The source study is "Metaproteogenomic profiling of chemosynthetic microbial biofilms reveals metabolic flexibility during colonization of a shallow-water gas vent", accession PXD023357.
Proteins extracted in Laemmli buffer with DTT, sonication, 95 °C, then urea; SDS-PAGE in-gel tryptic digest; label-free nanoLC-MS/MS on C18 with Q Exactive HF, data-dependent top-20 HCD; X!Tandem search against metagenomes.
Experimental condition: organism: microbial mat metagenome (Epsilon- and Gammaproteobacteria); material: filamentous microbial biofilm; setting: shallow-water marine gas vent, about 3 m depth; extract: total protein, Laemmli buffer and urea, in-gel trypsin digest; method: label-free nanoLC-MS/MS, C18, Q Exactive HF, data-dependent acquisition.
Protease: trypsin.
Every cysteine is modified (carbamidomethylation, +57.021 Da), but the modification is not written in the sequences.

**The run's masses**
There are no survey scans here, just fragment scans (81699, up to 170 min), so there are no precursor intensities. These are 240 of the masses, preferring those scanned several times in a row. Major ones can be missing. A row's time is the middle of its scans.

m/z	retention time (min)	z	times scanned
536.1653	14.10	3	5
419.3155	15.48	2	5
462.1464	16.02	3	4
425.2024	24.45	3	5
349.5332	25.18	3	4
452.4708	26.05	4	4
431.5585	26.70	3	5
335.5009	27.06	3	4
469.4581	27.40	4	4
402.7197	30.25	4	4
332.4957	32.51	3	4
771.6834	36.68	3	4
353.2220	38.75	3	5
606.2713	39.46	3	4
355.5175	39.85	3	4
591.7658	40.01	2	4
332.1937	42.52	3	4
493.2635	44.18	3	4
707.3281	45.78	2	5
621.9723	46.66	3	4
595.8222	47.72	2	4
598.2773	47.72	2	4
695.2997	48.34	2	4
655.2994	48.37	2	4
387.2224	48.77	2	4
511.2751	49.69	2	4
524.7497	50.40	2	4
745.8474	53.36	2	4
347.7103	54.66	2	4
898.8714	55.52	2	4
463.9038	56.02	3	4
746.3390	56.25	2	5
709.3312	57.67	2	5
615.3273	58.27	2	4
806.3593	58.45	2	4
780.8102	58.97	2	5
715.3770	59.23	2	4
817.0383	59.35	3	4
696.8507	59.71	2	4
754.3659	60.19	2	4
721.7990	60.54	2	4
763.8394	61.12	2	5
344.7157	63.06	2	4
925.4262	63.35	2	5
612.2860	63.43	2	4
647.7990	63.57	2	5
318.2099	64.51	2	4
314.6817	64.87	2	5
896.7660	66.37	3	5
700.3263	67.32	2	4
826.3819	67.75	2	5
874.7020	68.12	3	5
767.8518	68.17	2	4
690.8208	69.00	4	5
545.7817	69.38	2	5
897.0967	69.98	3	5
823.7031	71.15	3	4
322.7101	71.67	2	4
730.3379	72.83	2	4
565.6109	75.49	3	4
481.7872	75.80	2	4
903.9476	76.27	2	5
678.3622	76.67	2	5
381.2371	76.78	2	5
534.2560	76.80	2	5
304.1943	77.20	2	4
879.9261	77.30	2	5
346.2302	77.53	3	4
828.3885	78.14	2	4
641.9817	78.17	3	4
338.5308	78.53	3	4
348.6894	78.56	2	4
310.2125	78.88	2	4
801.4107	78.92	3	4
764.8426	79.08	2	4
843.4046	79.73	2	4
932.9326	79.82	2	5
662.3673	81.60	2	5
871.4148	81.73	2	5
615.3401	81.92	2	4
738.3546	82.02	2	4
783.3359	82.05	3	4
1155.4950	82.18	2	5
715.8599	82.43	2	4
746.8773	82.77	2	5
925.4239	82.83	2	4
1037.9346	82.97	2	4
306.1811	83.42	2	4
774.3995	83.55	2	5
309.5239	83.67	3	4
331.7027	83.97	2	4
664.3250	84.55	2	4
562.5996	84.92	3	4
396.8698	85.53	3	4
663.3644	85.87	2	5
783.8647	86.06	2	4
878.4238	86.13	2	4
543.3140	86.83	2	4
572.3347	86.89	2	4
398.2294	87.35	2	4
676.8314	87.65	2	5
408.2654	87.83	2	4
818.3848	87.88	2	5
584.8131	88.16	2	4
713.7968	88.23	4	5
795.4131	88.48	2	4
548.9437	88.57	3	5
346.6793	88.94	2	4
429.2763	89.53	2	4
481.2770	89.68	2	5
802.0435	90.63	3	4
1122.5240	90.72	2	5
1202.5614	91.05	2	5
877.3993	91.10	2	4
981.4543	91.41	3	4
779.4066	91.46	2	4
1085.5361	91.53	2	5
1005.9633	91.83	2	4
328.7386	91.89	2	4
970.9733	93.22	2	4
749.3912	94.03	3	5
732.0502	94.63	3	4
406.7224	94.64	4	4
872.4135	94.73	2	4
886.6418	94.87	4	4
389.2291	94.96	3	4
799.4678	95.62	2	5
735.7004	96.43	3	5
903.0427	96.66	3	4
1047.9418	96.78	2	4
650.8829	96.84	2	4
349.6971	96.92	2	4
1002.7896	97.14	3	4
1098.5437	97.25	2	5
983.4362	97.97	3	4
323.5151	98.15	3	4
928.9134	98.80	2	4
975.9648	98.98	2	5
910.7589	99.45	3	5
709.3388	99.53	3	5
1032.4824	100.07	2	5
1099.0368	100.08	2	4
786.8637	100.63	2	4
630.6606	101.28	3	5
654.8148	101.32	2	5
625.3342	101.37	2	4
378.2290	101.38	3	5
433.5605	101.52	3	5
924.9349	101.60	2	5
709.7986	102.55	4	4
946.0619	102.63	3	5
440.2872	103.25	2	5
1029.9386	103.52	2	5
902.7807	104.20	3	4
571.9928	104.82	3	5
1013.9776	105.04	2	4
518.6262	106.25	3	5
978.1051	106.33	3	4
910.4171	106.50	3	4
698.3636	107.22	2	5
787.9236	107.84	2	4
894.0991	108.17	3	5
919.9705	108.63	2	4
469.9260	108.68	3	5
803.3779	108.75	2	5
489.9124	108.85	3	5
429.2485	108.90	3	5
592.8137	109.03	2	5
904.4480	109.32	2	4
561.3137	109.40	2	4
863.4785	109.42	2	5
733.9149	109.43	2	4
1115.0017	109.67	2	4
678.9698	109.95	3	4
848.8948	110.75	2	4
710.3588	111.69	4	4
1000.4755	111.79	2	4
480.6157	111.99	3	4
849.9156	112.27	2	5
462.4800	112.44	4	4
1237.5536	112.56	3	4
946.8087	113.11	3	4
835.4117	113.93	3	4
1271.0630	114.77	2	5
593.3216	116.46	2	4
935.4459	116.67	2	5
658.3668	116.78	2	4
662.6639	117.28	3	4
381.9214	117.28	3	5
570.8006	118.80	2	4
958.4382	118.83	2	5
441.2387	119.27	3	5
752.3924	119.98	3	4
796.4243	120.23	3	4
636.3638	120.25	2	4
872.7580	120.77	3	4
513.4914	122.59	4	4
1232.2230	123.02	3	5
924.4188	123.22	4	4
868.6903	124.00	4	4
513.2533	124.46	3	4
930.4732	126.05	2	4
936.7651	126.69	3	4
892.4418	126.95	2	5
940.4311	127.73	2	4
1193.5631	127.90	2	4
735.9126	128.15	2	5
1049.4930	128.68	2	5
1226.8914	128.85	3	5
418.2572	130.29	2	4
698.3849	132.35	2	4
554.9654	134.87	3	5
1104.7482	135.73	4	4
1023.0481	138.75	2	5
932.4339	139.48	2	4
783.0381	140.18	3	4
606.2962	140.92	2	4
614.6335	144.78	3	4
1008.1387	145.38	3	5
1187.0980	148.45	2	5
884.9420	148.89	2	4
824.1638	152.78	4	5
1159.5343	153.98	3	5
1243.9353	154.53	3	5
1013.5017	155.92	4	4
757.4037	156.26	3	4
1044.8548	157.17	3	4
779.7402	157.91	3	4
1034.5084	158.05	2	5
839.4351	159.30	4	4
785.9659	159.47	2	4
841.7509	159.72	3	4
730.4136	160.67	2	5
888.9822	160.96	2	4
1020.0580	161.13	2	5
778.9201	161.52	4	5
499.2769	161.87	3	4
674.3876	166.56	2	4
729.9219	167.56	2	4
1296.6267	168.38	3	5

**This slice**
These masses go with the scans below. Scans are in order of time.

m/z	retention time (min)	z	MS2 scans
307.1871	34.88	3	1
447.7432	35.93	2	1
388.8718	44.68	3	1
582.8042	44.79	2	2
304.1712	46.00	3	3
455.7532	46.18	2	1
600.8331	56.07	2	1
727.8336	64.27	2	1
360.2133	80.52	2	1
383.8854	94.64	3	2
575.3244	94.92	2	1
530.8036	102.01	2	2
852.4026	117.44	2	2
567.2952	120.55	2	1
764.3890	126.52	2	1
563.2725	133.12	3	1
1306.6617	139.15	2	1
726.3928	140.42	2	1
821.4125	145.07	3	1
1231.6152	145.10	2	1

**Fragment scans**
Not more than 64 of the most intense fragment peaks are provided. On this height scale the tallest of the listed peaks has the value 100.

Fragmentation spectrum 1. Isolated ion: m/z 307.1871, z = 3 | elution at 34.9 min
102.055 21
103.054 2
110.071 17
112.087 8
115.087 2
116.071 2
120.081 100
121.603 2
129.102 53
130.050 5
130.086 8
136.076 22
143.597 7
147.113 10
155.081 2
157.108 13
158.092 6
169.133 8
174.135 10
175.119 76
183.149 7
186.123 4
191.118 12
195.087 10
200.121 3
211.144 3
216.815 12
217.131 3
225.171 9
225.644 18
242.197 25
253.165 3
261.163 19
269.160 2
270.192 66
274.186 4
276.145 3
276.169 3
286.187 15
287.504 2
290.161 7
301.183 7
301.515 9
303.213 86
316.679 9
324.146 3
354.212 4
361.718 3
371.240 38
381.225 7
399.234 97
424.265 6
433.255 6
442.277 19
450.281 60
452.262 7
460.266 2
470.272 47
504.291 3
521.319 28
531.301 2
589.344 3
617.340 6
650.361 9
Explained peaks: [(175.12, "y_1"), (303.21, "y_2"), (450.28, "y_3"), (225.64, "y_3++"), (521.32, "y_4"), (261.16, "y_4++"), (650.36, "y_5"), (270.19, "b_2"), (399.23, "b_3"), (200.12, "b_3++"), (470.27, "b_4"), (617.34, "b_5"), (157.11, "y_1-H2O"), (158.09, "y_1-NH3"), (286.19, "y_2-NH3"), (143.60, "y_2-NH3++"), (433.26, "y_3-NH3"), (217.13, "y_3-NH3++"), (504.29, "y_4-NH3"), (316.68, "y_5-H2O++"), (253.17, "b_2-NH3"), (381.23, "b_3-H2O"), (191.12, "b_3-H2O++"), (452.26, "b_4-H2O"), (242.20, "a_2"), (371.24, "a_3"), (442.28, "a_4"), (589.34, "a_5"), (301.18, "precursor-H2O+++"), (301.52, "precursor-NH3+++"), (276.17, "internal-FK"), (102.06, "immonium E"), (112.09, "immonium R-NH3"), (120.08, "immonium F")]
Hits:
1. RIEAFKR 99%

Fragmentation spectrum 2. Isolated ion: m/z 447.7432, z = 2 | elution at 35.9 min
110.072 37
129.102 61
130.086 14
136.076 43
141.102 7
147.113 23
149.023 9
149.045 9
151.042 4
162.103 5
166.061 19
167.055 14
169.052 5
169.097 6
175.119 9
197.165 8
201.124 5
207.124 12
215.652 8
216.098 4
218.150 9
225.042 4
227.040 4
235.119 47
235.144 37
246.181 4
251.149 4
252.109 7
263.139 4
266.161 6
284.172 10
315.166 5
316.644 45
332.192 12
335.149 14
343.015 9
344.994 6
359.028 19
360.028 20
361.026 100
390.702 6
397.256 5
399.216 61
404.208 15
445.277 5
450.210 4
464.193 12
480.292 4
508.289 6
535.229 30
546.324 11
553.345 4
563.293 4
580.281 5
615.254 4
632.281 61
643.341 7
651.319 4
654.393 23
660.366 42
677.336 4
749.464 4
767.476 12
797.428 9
Explained peaks: [(147.11, "y_1"), (218.15, "y_2"), (332.19, "y_3"), (445.28, "y_4"), (546.32, "y_5"), (660.37, "y_6"), (797.43, "y_7"), (399.22, "y_7++"), (235.12, "b_2"), (450.21, "b_4"), (563.29, "b_5"), (677.34, "b_6"), (129.10, "y_1-H2O"), (130.09, "y_1-NH3"), (201.12, "y_2-NH3"), (315.17, "y_3-NH3"), (643.34, "y_6-NH3"), (390.70, "y_7-NH3++"), (207.12, "a_2"), (110.07, "immonium H")]
Hits:
1. PHNTLNAK 99%

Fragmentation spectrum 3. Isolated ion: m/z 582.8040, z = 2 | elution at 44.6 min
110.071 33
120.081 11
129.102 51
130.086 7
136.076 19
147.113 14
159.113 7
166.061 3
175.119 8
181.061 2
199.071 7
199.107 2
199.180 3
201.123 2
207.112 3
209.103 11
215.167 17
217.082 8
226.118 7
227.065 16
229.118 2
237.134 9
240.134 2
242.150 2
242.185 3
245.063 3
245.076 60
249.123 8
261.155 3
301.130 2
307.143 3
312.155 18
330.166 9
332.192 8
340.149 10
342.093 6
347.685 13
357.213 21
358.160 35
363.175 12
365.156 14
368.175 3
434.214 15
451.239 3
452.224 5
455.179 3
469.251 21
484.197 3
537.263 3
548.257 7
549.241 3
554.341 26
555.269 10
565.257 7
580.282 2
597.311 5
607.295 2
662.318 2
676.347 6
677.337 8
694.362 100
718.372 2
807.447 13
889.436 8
Explained peaks: [(147.11, "y_1"), (261.16, "y_2"), (332.19, "y_3"), (469.25, "y_4"), (597.31, "y_5"), (694.36, "y_6"), (347.69, "y_6++"), (807.45, "y_7"), (245.08, "b_2"), (358.16, "b_3"), (129.10, "y_1-H2O"), (130.09, "y_1-NH3"), (451.24, "y_4-H2O"), (452.22, "y_4-NH3"), (580.28, "y_5-NH3"), (677.34, "y_6-NH3"), (227.07, "b_2-H2O"), (340.15, "b_3-H2O"), (217.08, "a_2"), (330.17, "a_3"), (201.12, "internal-DI-CO"), (209.10, "internal-HA"), (226.12, "internal-PQ"), (229.12, "internal-DI"), (363.18, "internal-PQH"), (434.21, "internal-PQHA"), (548.26, "internal-PQHAN"), (110.07, "immonium H")]
Hits:
1. EDIIPQHANK 99%

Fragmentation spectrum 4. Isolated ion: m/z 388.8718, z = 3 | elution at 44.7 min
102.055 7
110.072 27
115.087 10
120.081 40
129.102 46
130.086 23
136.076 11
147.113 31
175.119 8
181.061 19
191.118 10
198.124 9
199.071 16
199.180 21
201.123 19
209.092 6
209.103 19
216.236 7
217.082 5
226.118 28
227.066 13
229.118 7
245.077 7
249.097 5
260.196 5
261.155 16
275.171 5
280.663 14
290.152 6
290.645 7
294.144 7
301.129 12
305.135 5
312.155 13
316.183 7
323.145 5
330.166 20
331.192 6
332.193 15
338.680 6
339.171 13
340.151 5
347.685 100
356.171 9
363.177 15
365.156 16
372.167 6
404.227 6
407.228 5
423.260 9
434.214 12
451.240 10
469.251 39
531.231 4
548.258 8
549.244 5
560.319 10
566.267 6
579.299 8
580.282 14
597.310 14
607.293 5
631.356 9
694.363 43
The same neutral mass as scan 3, in a different charge state and at about the same time. Shared peaks include scan 3's b_2, y_1, y_2, y_3, y_4, y_5, y_6 and y_6++.
Explained peaks: [(147.11, "y_1"), (261.16, "y_2"), (332.19, "y_3"), (469.25, "y_4"), (597.31, "y_5"), (694.36, "y_6"), (347.69, "y_6++"), (404.23, "y_7++"), (245.08, "b_2"), (129.10, "y_1-H2O"), (130.09, "y_1-NH3"), (451.24, "y_4-H2O"), (580.28, "y_5-NH3"), (290.65, "y_5-NH3++"), (339.17, "y_6-NH3++"), (227.07, "b_2-H2O"), (340.15, "b_3-H2O"), (102.06, "a_1"), (217.08, "a_2"), (330.17, "a_3"), (198.12, "internal-PQ-CO"), (201.12, "internal-DI-CO"), (209.10, "internal-HA"), (226.12, "internal-PQ"), (229.12, "internal-DI"), (323.15, "internal-HAN"), (363.18, "internal-PQH"), (434.21, "internal-PQHA"), (548.26, "internal-PQHAN"), (110.07, "immonium H")]
Hits:
1. EDIIPQHANK 99%

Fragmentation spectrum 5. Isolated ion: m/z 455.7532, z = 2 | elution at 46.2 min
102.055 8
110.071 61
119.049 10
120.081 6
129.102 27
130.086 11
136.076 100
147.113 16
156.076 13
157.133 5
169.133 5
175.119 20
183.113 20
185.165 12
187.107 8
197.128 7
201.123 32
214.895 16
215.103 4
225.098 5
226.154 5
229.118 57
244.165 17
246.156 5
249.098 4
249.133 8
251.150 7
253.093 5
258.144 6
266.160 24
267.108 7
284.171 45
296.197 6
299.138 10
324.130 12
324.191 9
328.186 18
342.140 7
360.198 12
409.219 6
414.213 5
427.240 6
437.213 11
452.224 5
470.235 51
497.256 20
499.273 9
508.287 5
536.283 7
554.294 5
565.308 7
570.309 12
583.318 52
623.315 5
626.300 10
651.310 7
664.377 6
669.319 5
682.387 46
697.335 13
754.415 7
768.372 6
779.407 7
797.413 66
Explained peaks: [(147.11, "y_1"), (284.17, "y_2"), (470.24, "y_4"), (583.32, "y_5"), (682.39, "y_6"), (797.41, "y_7"), (229.12, "b_2"), (328.19, "b_3"), (129.10, "y_1-H2O"), (130.09, "y_1-NH3"), (266.16, "y_2-H2O"), (452.22, "y_4-H2O"), (565.31, "y_5-H2O"), (664.38, "y_6-H2O"), (779.41, "y_7-H2O"), (201.12, "a_2"), (187.11, "internal-DV-CO"), (215.10, "internal-DV"), (249.10, "internal-EH-H2O"), (267.11, "internal-EH"), (324.13, "internal-GEH"), (437.21, "internal-IGEH"), (102.06, "immonium E"), (110.07, "immonium H")]
Hits:
1. IDVIGEHK 95%

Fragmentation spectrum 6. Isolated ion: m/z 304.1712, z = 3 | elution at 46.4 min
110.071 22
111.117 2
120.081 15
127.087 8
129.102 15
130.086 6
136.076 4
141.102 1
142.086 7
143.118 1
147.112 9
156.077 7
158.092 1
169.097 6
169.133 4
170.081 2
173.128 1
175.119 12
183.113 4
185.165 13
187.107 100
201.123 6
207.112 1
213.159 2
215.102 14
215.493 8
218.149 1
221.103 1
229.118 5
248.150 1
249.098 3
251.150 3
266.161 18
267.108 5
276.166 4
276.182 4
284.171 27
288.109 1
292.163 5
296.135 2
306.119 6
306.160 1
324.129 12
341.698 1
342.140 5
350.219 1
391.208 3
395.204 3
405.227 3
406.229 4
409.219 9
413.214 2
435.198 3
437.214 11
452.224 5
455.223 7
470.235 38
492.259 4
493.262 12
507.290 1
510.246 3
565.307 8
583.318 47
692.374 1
The same neutral mass as scan 5, at another charge and at about the same time. Recurring here: scan 5's b_2, y_1, y_2, y_4 and y_5.
Explained peaks: [(147.11, "y_1"), (284.17, "y_2"), (413.21, "y_3"), (207.11, "y_3++"), (470.24, "y_4"), (583.32, "y_5"), (292.16, "y_5++"), (341.70, "y_6++"), (229.12, "b_2"), (129.10, "y_1-H2O"), (130.09, "y_1-NH3"), (266.16, "y_2-H2O"), (395.20, "y_3-H2O"), (452.22, "y_4-H2O"), (565.31, "y_5-H2O"), (201.12, "a_2"), (306.12, "internal-GEH-H2O"), (324.13, "internal-GEH"), (437.21, "internal-IGEH"), (110.07, "immonium H")]
Hits:
1. IDVIGEHK 98%

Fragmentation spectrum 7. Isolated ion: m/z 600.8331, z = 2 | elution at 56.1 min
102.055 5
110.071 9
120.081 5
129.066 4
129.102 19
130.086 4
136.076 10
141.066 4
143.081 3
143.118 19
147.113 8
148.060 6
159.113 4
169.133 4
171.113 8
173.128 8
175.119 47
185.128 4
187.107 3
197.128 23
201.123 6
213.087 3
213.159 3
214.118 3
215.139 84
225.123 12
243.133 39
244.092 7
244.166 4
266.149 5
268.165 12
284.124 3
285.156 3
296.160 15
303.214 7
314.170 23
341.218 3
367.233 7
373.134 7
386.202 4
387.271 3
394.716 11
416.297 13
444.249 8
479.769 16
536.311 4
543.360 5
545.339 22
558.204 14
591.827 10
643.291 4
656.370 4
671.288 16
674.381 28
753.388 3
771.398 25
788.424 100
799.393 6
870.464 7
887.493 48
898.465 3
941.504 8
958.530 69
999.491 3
Explained peaks: [(175.12, "y_1"), (303.21, "y_2"), (416.30, "y_3"), (545.34, "y_4"), (674.38, "y_5"), (788.42, "y_6"), (394.72, "y_6++"), (887.49, "y_7"), (444.25, "y_7++"), (958.53, "y_8"), (479.77, "y_8++"), (536.31, "y_9++"), (243.13, "b_2"), (314.17, "b_3"), (656.37, "y_5-H2O"), (771.40, "y_6-NH3"), (386.20, "y_6-NH3++"), (870.46, "y_7-NH3"), (941.50, "y_8-NH3"), (225.12, "b_2-H2O"), (296.16, "b_3-H2O"), (102.06, "a_1"), (215.14, "a_2"), (591.83, "precursor-H2O++"), (143.12, "internal-AV-CO"), (171.11, "internal-AV"), (185.13, "internal-LA"), (214.12, "internal-VN"), (244.09, "internal-NE"), (285.16, "internal-AVN"), (373.13, "internal-NEE")]
Hits:
1. ELAVNEELKR 99%

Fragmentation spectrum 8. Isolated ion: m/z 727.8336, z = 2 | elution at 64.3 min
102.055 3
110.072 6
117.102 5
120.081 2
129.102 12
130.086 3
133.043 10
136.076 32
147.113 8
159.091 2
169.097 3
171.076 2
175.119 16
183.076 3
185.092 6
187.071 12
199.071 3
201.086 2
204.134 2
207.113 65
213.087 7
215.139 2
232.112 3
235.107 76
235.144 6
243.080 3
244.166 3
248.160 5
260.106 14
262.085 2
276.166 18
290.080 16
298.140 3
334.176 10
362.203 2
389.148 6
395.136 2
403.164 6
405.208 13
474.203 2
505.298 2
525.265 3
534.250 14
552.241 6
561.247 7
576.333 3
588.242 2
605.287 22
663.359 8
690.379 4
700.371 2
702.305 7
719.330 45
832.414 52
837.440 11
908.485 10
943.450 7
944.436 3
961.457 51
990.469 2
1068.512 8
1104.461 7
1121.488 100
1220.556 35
Explained peaks: -
Hits: unassigned

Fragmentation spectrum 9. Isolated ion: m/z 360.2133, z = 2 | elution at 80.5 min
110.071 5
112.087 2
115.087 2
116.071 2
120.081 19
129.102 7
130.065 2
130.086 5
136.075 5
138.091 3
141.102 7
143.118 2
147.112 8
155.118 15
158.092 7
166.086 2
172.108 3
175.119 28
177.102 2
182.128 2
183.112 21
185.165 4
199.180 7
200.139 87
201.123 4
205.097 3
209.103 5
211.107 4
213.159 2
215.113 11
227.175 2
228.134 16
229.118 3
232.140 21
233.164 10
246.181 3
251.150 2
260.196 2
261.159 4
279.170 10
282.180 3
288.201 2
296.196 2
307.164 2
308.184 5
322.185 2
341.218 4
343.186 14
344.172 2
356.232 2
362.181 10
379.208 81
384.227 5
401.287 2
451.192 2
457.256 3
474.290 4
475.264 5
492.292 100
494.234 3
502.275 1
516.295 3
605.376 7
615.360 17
Explained peaks: [(175.12, "y_1"), (232.14, "y_2"), (379.21, "y_3"), (492.29, "y_4"), (605.38, "y_5"), (228.13, "b_3"), (341.22, "b_4"), (158.09, "y_1-NH3"), (215.11, "y_2-NH3"), (362.18, "y_3-NH3"), (475.26, "y_4-NH3"), (200.14, "a_3"), (177.10, "internal-FG-CO"), (199.18, "internal-LL-CO"), (205.10, "internal-FG"), (227.18, "internal-LL"), (233.16, "internal-LF-CO"), (261.16, "internal-LF"), (112.09, "immonium R-NH3"), (120.08, "immonium F")]
Hits:
1. GGLLFGR 90%

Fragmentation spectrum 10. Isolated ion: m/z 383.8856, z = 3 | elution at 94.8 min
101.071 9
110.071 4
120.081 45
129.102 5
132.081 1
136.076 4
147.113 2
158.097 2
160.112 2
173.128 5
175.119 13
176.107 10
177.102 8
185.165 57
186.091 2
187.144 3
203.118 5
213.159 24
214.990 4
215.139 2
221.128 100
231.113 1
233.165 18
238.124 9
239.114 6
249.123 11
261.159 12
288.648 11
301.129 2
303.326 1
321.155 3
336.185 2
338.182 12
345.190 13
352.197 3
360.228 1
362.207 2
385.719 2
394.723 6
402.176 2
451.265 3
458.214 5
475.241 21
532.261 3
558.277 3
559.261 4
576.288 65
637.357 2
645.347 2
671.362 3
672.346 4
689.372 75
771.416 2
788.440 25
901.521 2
Explained peaks: [(175.12, "y_1"), (338.18, "y_2"), (475.24, "y_3"), (238.12, "y_3++"), (576.29, "y_4"), (288.65, "y_4++"), (689.37, "y_5"), (345.19, "y_5++"), (788.44, "y_6"), (394.72, "y_6++"), (901.52, "y_7"), (451.27, "y_7++"), (249.12, "b_2"), (362.21, "b_3"), (321.16, "y_2-NH3"), (458.21, "y_3-NH3"), (558.28, "y_4-H2O"), (559.26, "y_4-NH3"), (671.36, "y_5-H2O"), (672.35, "y_5-NH3"), (336.19, "y_5-H2O++"), (771.42, "y_6-NH3"), (385.72, "y_6-H2O++"), (231.11, "b_2-H2O"), (221.13, "a_2"), (185.17, "internal-LV-CO"), (187.14, "internal-IT-CO"), (213.16, "internal-LV"), (215.14, "internal-IT"), (233.17, "internal-FL-CO"), (239.11, "internal-TH"), (261.16, "internal-FL"), (301.13, "internal-HY"), (352.20, "internal-ITH"), (360.23, "internal-FLV"), (402.18, "internal-THY"), (110.07, "immonium H"), (120.08, "immonium F"), (136.08, "immonium Y")]
Hits:
1. TFLVITHYR 99%

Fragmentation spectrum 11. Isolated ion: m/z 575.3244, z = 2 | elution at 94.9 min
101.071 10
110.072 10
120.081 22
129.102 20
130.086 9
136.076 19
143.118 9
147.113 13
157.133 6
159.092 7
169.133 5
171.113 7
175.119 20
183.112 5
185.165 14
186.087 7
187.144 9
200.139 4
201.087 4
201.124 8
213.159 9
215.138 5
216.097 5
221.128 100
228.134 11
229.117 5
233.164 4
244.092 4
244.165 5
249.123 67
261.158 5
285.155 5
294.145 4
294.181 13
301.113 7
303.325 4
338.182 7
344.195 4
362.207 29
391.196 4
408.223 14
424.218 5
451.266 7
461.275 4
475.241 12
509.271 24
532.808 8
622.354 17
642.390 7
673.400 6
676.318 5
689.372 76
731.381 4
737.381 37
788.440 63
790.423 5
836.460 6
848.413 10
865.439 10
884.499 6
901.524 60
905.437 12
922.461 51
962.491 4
The same neutral mass as scan 10, at another charge and at about the same time. Recurring here: that scan's b_3, y_1, y_2, y_3, y_5, y_6, y_7 and y_7++.
Explained peaks: [(175.12, "y_1"), (338.18, "y_2"), (475.24, "y_3"), (689.37, "y_5"), (788.44, "y_6"), (901.52, "y_7"), (451.27, "y_7++"), (249.12, "b_2"), (362.21, "b_3"), (461.28, "b_4"), (884.50, "y_7-NH3"), (344.20, "b_3-H2O"), (221.13, "a_2"), (185.17, "internal-LV-CO"), (187.14, "internal-IT-CO"), (213.16, "internal-LV"), (215.14, "internal-IT"), (233.16, "internal-FL-CO"), (261.16, "internal-FL"), (110.07, "immonium H"), (120.08, "immonium F"), (136.08, "immonium Y")]
Hits:
1. TFLVITHYR 99%

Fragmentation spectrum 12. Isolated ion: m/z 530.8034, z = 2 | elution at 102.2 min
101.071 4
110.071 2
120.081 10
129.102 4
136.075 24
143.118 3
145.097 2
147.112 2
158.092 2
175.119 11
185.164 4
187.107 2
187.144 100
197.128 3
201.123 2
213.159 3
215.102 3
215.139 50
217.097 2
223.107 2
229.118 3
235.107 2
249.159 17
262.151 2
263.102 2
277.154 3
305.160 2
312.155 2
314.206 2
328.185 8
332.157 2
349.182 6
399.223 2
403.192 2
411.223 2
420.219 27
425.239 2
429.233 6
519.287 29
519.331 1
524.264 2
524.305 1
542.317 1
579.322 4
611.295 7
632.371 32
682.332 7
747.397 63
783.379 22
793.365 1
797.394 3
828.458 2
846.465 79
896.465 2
Explained peaks: [(175.12, "y_1"), (262.15, "y_2"), (349.18, "y_3"), (420.22, "y_4"), (519.29, "y_5"), (632.37, "y_6"), (747.40, "y_7"), (846.47, "y_8"), (215.14, "b_2"), (314.21, "b_3"), (429.23, "b_4"), (542.32, "b_5"), (158.09, "y_1-NH3"), (332.16, "y_3-NH3"), (403.19, "y_4-NH3"), (828.46, "y_8-H2O"), (197.13, "b_2-H2O"), (411.22, "b_4-H2O"), (524.31, "b_5-H2O"), (187.14, "a_2"), (185.16, "internal-LV-CO"), (187.11, "internal-VD-CO"), (201.12, "internal-DL-CO"), (213.16, "internal-LV"), (215.10, "internal-VD"), (229.12, "internal-DL"), (328.19, "internal-LVD"), (399.22, "internal-DLVA")]
Hits:
1. TLVDLVASSR 99%

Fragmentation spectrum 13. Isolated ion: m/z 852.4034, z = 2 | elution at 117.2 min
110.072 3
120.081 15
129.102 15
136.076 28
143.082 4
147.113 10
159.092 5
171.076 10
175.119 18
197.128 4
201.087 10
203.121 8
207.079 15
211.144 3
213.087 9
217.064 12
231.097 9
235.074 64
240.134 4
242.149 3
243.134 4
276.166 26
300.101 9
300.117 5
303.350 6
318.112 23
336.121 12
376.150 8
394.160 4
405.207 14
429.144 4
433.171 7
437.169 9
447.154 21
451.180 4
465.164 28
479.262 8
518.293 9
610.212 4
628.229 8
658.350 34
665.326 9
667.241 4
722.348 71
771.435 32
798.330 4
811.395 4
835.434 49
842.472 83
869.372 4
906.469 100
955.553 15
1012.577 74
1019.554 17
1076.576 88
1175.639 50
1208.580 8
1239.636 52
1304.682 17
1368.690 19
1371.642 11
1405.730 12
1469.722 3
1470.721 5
Explained peaks: [(175.12, "y_1"), (276.17, "y_2"), (405.21, "y_3"), (518.29, "y_4"), (665.33, "y_5"), (722.35, "y_6"), (835.43, "y_7"), (906.47, "y_8"), (1019.55, "y_9"), (1076.58, "y_10"), (1239.64, "y_11"), (1368.69, "y_12"), (1469.72, "y_13"), (235.07, "b_2"), (336.12, "b_3"), (465.16, "b_4"), (628.23, "b_5"), (798.33, "b_7"), (869.37, "b_8"), (658.35, "y_6-CH4SO"), (771.44, "y_7-CH4SO"), (842.47, "y_8-CH4SO"), (955.55, "y_9-CH4SO"), (1012.58, "y_10-CH4SO"), (1175.64, "y_11-CH4SO"), (1304.68, "y_12-CH4SO"), (1405.73, "y_13-CH4SO"), (171.08, "b_2-CH4SO"), (217.06, "b_2-H2O"), (318.11, "b_3-H2O"), (447.15, "b_4-H2O"), (610.21, "b_5-H2O"), (667.24, "b_6-H2O"), (207.08, "a_2"), (437.17, "a_4"), (213.09, "internal-TE-H2O"), (231.10, "internal-TE"), (242.15, "internal-GIA"), (243.13, "internal-IE"), (376.15, "internal-TEY-H2O"), (394.16, "internal-TEY"), (451.18, "internal-TEYG"), (136.08, "immonium Y"), (1470.72, "y_13 isotope")]
Hits:
1. M[Oxidation]STEYGIALGM[Oxidation]IETR 99%

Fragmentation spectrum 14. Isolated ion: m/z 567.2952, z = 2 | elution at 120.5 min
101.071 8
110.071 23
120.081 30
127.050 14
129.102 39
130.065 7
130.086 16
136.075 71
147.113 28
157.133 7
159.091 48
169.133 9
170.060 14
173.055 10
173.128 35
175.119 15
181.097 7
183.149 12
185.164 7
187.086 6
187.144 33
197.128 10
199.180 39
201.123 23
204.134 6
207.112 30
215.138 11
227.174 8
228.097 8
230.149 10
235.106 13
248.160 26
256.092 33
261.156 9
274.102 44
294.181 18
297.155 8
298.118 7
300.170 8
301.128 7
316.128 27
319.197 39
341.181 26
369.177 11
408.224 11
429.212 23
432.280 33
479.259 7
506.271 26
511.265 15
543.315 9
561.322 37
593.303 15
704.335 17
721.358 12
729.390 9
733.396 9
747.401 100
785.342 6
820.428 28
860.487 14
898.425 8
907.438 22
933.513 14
Explained peaks: [(147.11, "y_1"), (248.16, "y_2"), (319.20, "y_3"), (432.28, "y_4"), (561.32, "y_5"), (747.40, "y_6"), (860.49, "y_7"), (173.06, "b_2"), (274.10, "b_3"), (129.10, "y_1-H2O"), (130.09, "y_1-NH3"), (230.15, "y_2-H2O"), (543.32, "y_5-H2O"), (729.39, "y_6-H2O"), (256.09, "b_3-H2O"), (369.18, "b_4-H2O"), (429.21, "internal-LWE"), (159.09, "immonium W")]
Hits:
1. GDTLWEIATK 99%

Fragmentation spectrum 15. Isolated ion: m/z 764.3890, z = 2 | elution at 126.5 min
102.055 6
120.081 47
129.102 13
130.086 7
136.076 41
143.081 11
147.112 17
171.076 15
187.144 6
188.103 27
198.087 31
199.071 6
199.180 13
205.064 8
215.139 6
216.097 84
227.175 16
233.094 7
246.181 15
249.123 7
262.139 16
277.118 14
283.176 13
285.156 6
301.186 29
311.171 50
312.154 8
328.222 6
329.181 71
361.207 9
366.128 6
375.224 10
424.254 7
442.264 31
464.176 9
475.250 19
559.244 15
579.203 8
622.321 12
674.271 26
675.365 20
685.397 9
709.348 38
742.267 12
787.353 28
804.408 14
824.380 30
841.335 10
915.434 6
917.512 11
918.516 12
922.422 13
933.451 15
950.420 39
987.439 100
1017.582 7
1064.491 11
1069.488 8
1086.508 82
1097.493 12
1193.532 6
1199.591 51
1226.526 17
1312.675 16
Explained peaks: [(147.11, "y_1"), (246.18, "y_2"), (361.21, "y_3"), (475.25, "y_4"), (622.32, "y_5"), (709.35, "y_6"), (824.38, "y_7"), (987.44, "y_8"), (1086.51, "y_9"), (1199.59, "y_10"), (1312.68, "y_11"), (216.10, "b_2"), (329.18, "b_3"), (442.26, "b_4"), (129.10, "y_1-H2O"), (130.09, "y_1-NH3"), (1069.49, "y_9-NH3"), (198.09, "b_2-H2O"), (199.07, "b_2-NH3"), (311.17, "b_3-H2O"), (312.15, "b_3-NH3"), (424.25, "b_4-H2O"), (188.10, "a_2"), (301.19, "a_3"), (187.14, "internal-TL-CO"), (199.18, "internal-LL-CO"), (215.14, "internal-TL"), (227.18, "internal-LL"), (328.22, "internal-TLL"), (366.13, "internal-YDS"), (464.18, "internal-DSFN"), (120.08, "immonium F"), (136.08, "immonium Y")]
Hits:
1. NTLLVYDSFNDVK 99%

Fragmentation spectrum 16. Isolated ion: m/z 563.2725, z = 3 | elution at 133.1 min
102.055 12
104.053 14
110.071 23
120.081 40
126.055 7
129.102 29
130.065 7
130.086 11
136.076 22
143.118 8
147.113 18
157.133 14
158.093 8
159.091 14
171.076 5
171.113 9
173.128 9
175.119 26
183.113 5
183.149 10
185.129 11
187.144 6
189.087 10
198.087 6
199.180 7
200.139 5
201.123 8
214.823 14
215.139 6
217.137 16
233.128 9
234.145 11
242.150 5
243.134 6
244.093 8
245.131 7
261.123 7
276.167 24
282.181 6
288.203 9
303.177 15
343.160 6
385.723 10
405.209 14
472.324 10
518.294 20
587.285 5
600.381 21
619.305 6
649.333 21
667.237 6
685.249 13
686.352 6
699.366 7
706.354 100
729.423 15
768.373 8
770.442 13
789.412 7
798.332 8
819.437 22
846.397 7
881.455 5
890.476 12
Relative to scan 13, the neutral mass is about 16.00 Da lighter. Recurring here: scan 13's b_7, y_1, y_2, y_3 and y_4. Moved by the same mass: scan 13's y_5 to 649.33, y_6 to 706.35, y_7 to 819.44, y_8 to 890.48.
Explained peaks: [(175.12, "y_1"), (276.17, "y_2"), (405.21, "y_3"), (518.29, "y_4"), (649.33, "y_5"), (706.35, "y_6"), (819.44, "y_7"), (890.48, "y_8"), (685.25, "b_6"), (798.33, "b_7"), (158.09, "y_1-NH3"), (171.08, "b_2-CH4SO"), (667.24, "b_6-H2O"), (242.15, "internal-GIA"), (102.06, "immonium E"), (104.05, "immonium M"), (136.08, "immonium Y")]
Hits:
1. M[Oxidation]STEYGIALGMIETR 99%

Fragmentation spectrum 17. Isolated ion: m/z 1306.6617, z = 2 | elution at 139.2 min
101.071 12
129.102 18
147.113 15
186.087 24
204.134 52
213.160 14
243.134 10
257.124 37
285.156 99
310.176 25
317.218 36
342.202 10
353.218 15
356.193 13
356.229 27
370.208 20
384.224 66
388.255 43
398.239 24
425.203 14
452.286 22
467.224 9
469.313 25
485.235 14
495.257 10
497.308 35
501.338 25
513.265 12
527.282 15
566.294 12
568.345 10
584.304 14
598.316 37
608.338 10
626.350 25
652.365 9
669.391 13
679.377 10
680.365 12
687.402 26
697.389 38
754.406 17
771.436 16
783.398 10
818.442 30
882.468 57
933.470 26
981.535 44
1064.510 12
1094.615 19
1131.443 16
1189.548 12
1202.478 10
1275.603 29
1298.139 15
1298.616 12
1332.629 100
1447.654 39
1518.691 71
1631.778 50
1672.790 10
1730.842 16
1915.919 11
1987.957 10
Explained peaks: [(147.11, "y_1"), (204.13, "y_2"), (317.22, "y_3"), (388.26, "y_4"), (501.34, "y_5"), (687.40, "y_7"), (818.44, "y_8"), (933.47, "y_9"), (1064.51, "y_10"), (1275.60, "y_12"), (1332.63, "y_13"), (1447.65, "y_14"), (1518.69, "y_15"), (1631.78, "y_16"), (1730.84, "y_17"), (1915.92, "y_19"), (285.16, "b_3"), (384.22, "b_4"), (497.31, "b_5"), (626.35, "b_6"), (697.39, "b_7"), (754.41, "b_8"), (882.47, "b_9"), (981.54, "b_10"), (1094.62, "b_11"), (669.39, "y_7-H2O"), (608.34, "b_6-H2O"), (679.38, "b_7-H2O"), (680.37, "b_7-NH3"), (129.10, "a_2"), (356.23, "a_4"), (469.31, "a_5"), (1298.14, "precursor-NH3++"), (186.09, "internal-GQ"), (213.16, "internal-VI"), (243.13, "internal-IQ[Deamidated]"), (257.12, "internal-AGQ"), (342.20, "internal-VIQ[Deamidated]"), (356.19, "internal-AGQV"), (398.24, "internal-GQVI"), (101.07, "immonium Q")]
Hits:
1. VGQVIQ[Deamidated]AGQVIADGPNMDMGELAIGK 99%

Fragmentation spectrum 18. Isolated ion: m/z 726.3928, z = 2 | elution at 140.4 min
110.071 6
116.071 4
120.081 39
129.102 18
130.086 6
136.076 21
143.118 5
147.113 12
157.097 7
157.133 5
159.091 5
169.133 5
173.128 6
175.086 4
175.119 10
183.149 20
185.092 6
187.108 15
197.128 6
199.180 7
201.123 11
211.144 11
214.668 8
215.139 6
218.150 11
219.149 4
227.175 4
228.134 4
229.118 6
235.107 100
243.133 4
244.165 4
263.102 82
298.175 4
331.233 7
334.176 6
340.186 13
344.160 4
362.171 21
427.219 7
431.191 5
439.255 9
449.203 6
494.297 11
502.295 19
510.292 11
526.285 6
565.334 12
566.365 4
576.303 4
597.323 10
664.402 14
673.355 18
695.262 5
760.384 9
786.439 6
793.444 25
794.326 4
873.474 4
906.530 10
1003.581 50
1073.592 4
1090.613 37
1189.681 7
Explained peaks: [(147.11, "y_1"), (218.15, "y_2"), (331.23, "y_3"), (494.30, "y_4"), (565.33, "y_5"), (664.40, "y_6"), (793.44, "y_7"), (906.53, "y_8"), (1003.58, "y_9"), (502.30, "y_9++"), (1090.61, "y_10"), (1189.68, "y_11"), (263.10, "b_2"), (362.17, "b_3"), (449.20, "b_4"), (129.10, "y_1-H2O"), (130.09, "y_1-NH3"), (201.12, "y_2-NH3"), (1073.59, "y_10-NH3"), (344.16, "b_3-H2O"), (431.19, "b_4-H2O"), (235.11, "a_2"), (334.18, "a_3"), (157.10, "internal-SP-CO"), (183.15, "internal-PI-CO"), (185.09, "internal-SP"), (187.11, "internal-VS"), (211.14, "internal-PI"), (215.14, "internal-IE-CO"), (229.12, "internal-EV"), (243.13, "internal-IE"), (298.18, "internal-SPI"), (340.19, "internal-PIE"), (427.22, "internal-SPIE"), (439.26, "internal-PIEV"), (510.29, "internal-PIEVA"), (673.36, "internal-PIEVAY"), (120.08, "immonium F"), (136.08, "immonium Y")]
Hits:
1. DFVSPIEVAYIAK 99%

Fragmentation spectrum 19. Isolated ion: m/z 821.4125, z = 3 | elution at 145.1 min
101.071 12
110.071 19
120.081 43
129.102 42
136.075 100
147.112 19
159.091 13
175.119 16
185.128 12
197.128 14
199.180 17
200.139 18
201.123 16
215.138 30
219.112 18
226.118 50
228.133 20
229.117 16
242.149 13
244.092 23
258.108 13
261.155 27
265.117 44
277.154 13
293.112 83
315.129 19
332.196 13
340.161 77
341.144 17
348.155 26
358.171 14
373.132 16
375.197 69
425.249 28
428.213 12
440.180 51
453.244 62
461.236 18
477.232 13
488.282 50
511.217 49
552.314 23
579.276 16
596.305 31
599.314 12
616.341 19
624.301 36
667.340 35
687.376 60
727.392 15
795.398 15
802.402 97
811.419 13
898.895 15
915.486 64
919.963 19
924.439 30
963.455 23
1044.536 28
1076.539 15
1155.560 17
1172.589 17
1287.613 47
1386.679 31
Explained peaks: -
Hits: unidentified

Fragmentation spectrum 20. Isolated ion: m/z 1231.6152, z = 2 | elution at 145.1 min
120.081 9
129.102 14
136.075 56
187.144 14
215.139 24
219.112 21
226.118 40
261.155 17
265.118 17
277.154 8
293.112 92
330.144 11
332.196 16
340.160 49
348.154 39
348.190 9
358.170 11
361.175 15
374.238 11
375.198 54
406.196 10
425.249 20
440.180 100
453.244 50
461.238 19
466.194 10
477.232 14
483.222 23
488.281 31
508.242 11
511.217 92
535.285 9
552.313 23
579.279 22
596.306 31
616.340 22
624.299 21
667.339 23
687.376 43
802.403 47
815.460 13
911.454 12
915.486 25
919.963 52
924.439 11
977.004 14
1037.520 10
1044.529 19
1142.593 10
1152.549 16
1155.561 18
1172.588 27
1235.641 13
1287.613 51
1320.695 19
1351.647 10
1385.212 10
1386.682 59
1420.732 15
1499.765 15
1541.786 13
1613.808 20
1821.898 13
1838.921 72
Explained peaks: -
Hits: unknown

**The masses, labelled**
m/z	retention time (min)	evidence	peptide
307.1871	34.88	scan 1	RIEAFKR
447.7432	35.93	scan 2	PHNTLNAK
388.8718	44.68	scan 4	EDIIPQHANK
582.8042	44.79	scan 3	EDIIPQHANK
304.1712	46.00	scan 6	IDVIGEHK
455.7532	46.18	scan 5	IDVIGEHK
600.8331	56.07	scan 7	ELAVNEELKR
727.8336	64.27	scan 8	not assigned
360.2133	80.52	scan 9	GGLLFGR
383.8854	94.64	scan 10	TFLVITHYR
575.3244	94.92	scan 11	TFLVITHYR
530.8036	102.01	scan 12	TLVDLVASSR
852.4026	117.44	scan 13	M[Oxidation]STEYGIALGM[Oxidation]IETR
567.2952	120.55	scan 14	GDTLWEIATK
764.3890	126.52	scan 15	NTLLVYDSFNDVK
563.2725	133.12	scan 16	M[Oxidation]STEYGIALGMIETR
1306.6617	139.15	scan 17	VGQVIQ[Deamidated]AGQVIADGPNMDMGELAIGK
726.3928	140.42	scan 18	DFVSPIEVAYIAK
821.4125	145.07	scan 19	not assigned
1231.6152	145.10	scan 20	not assigned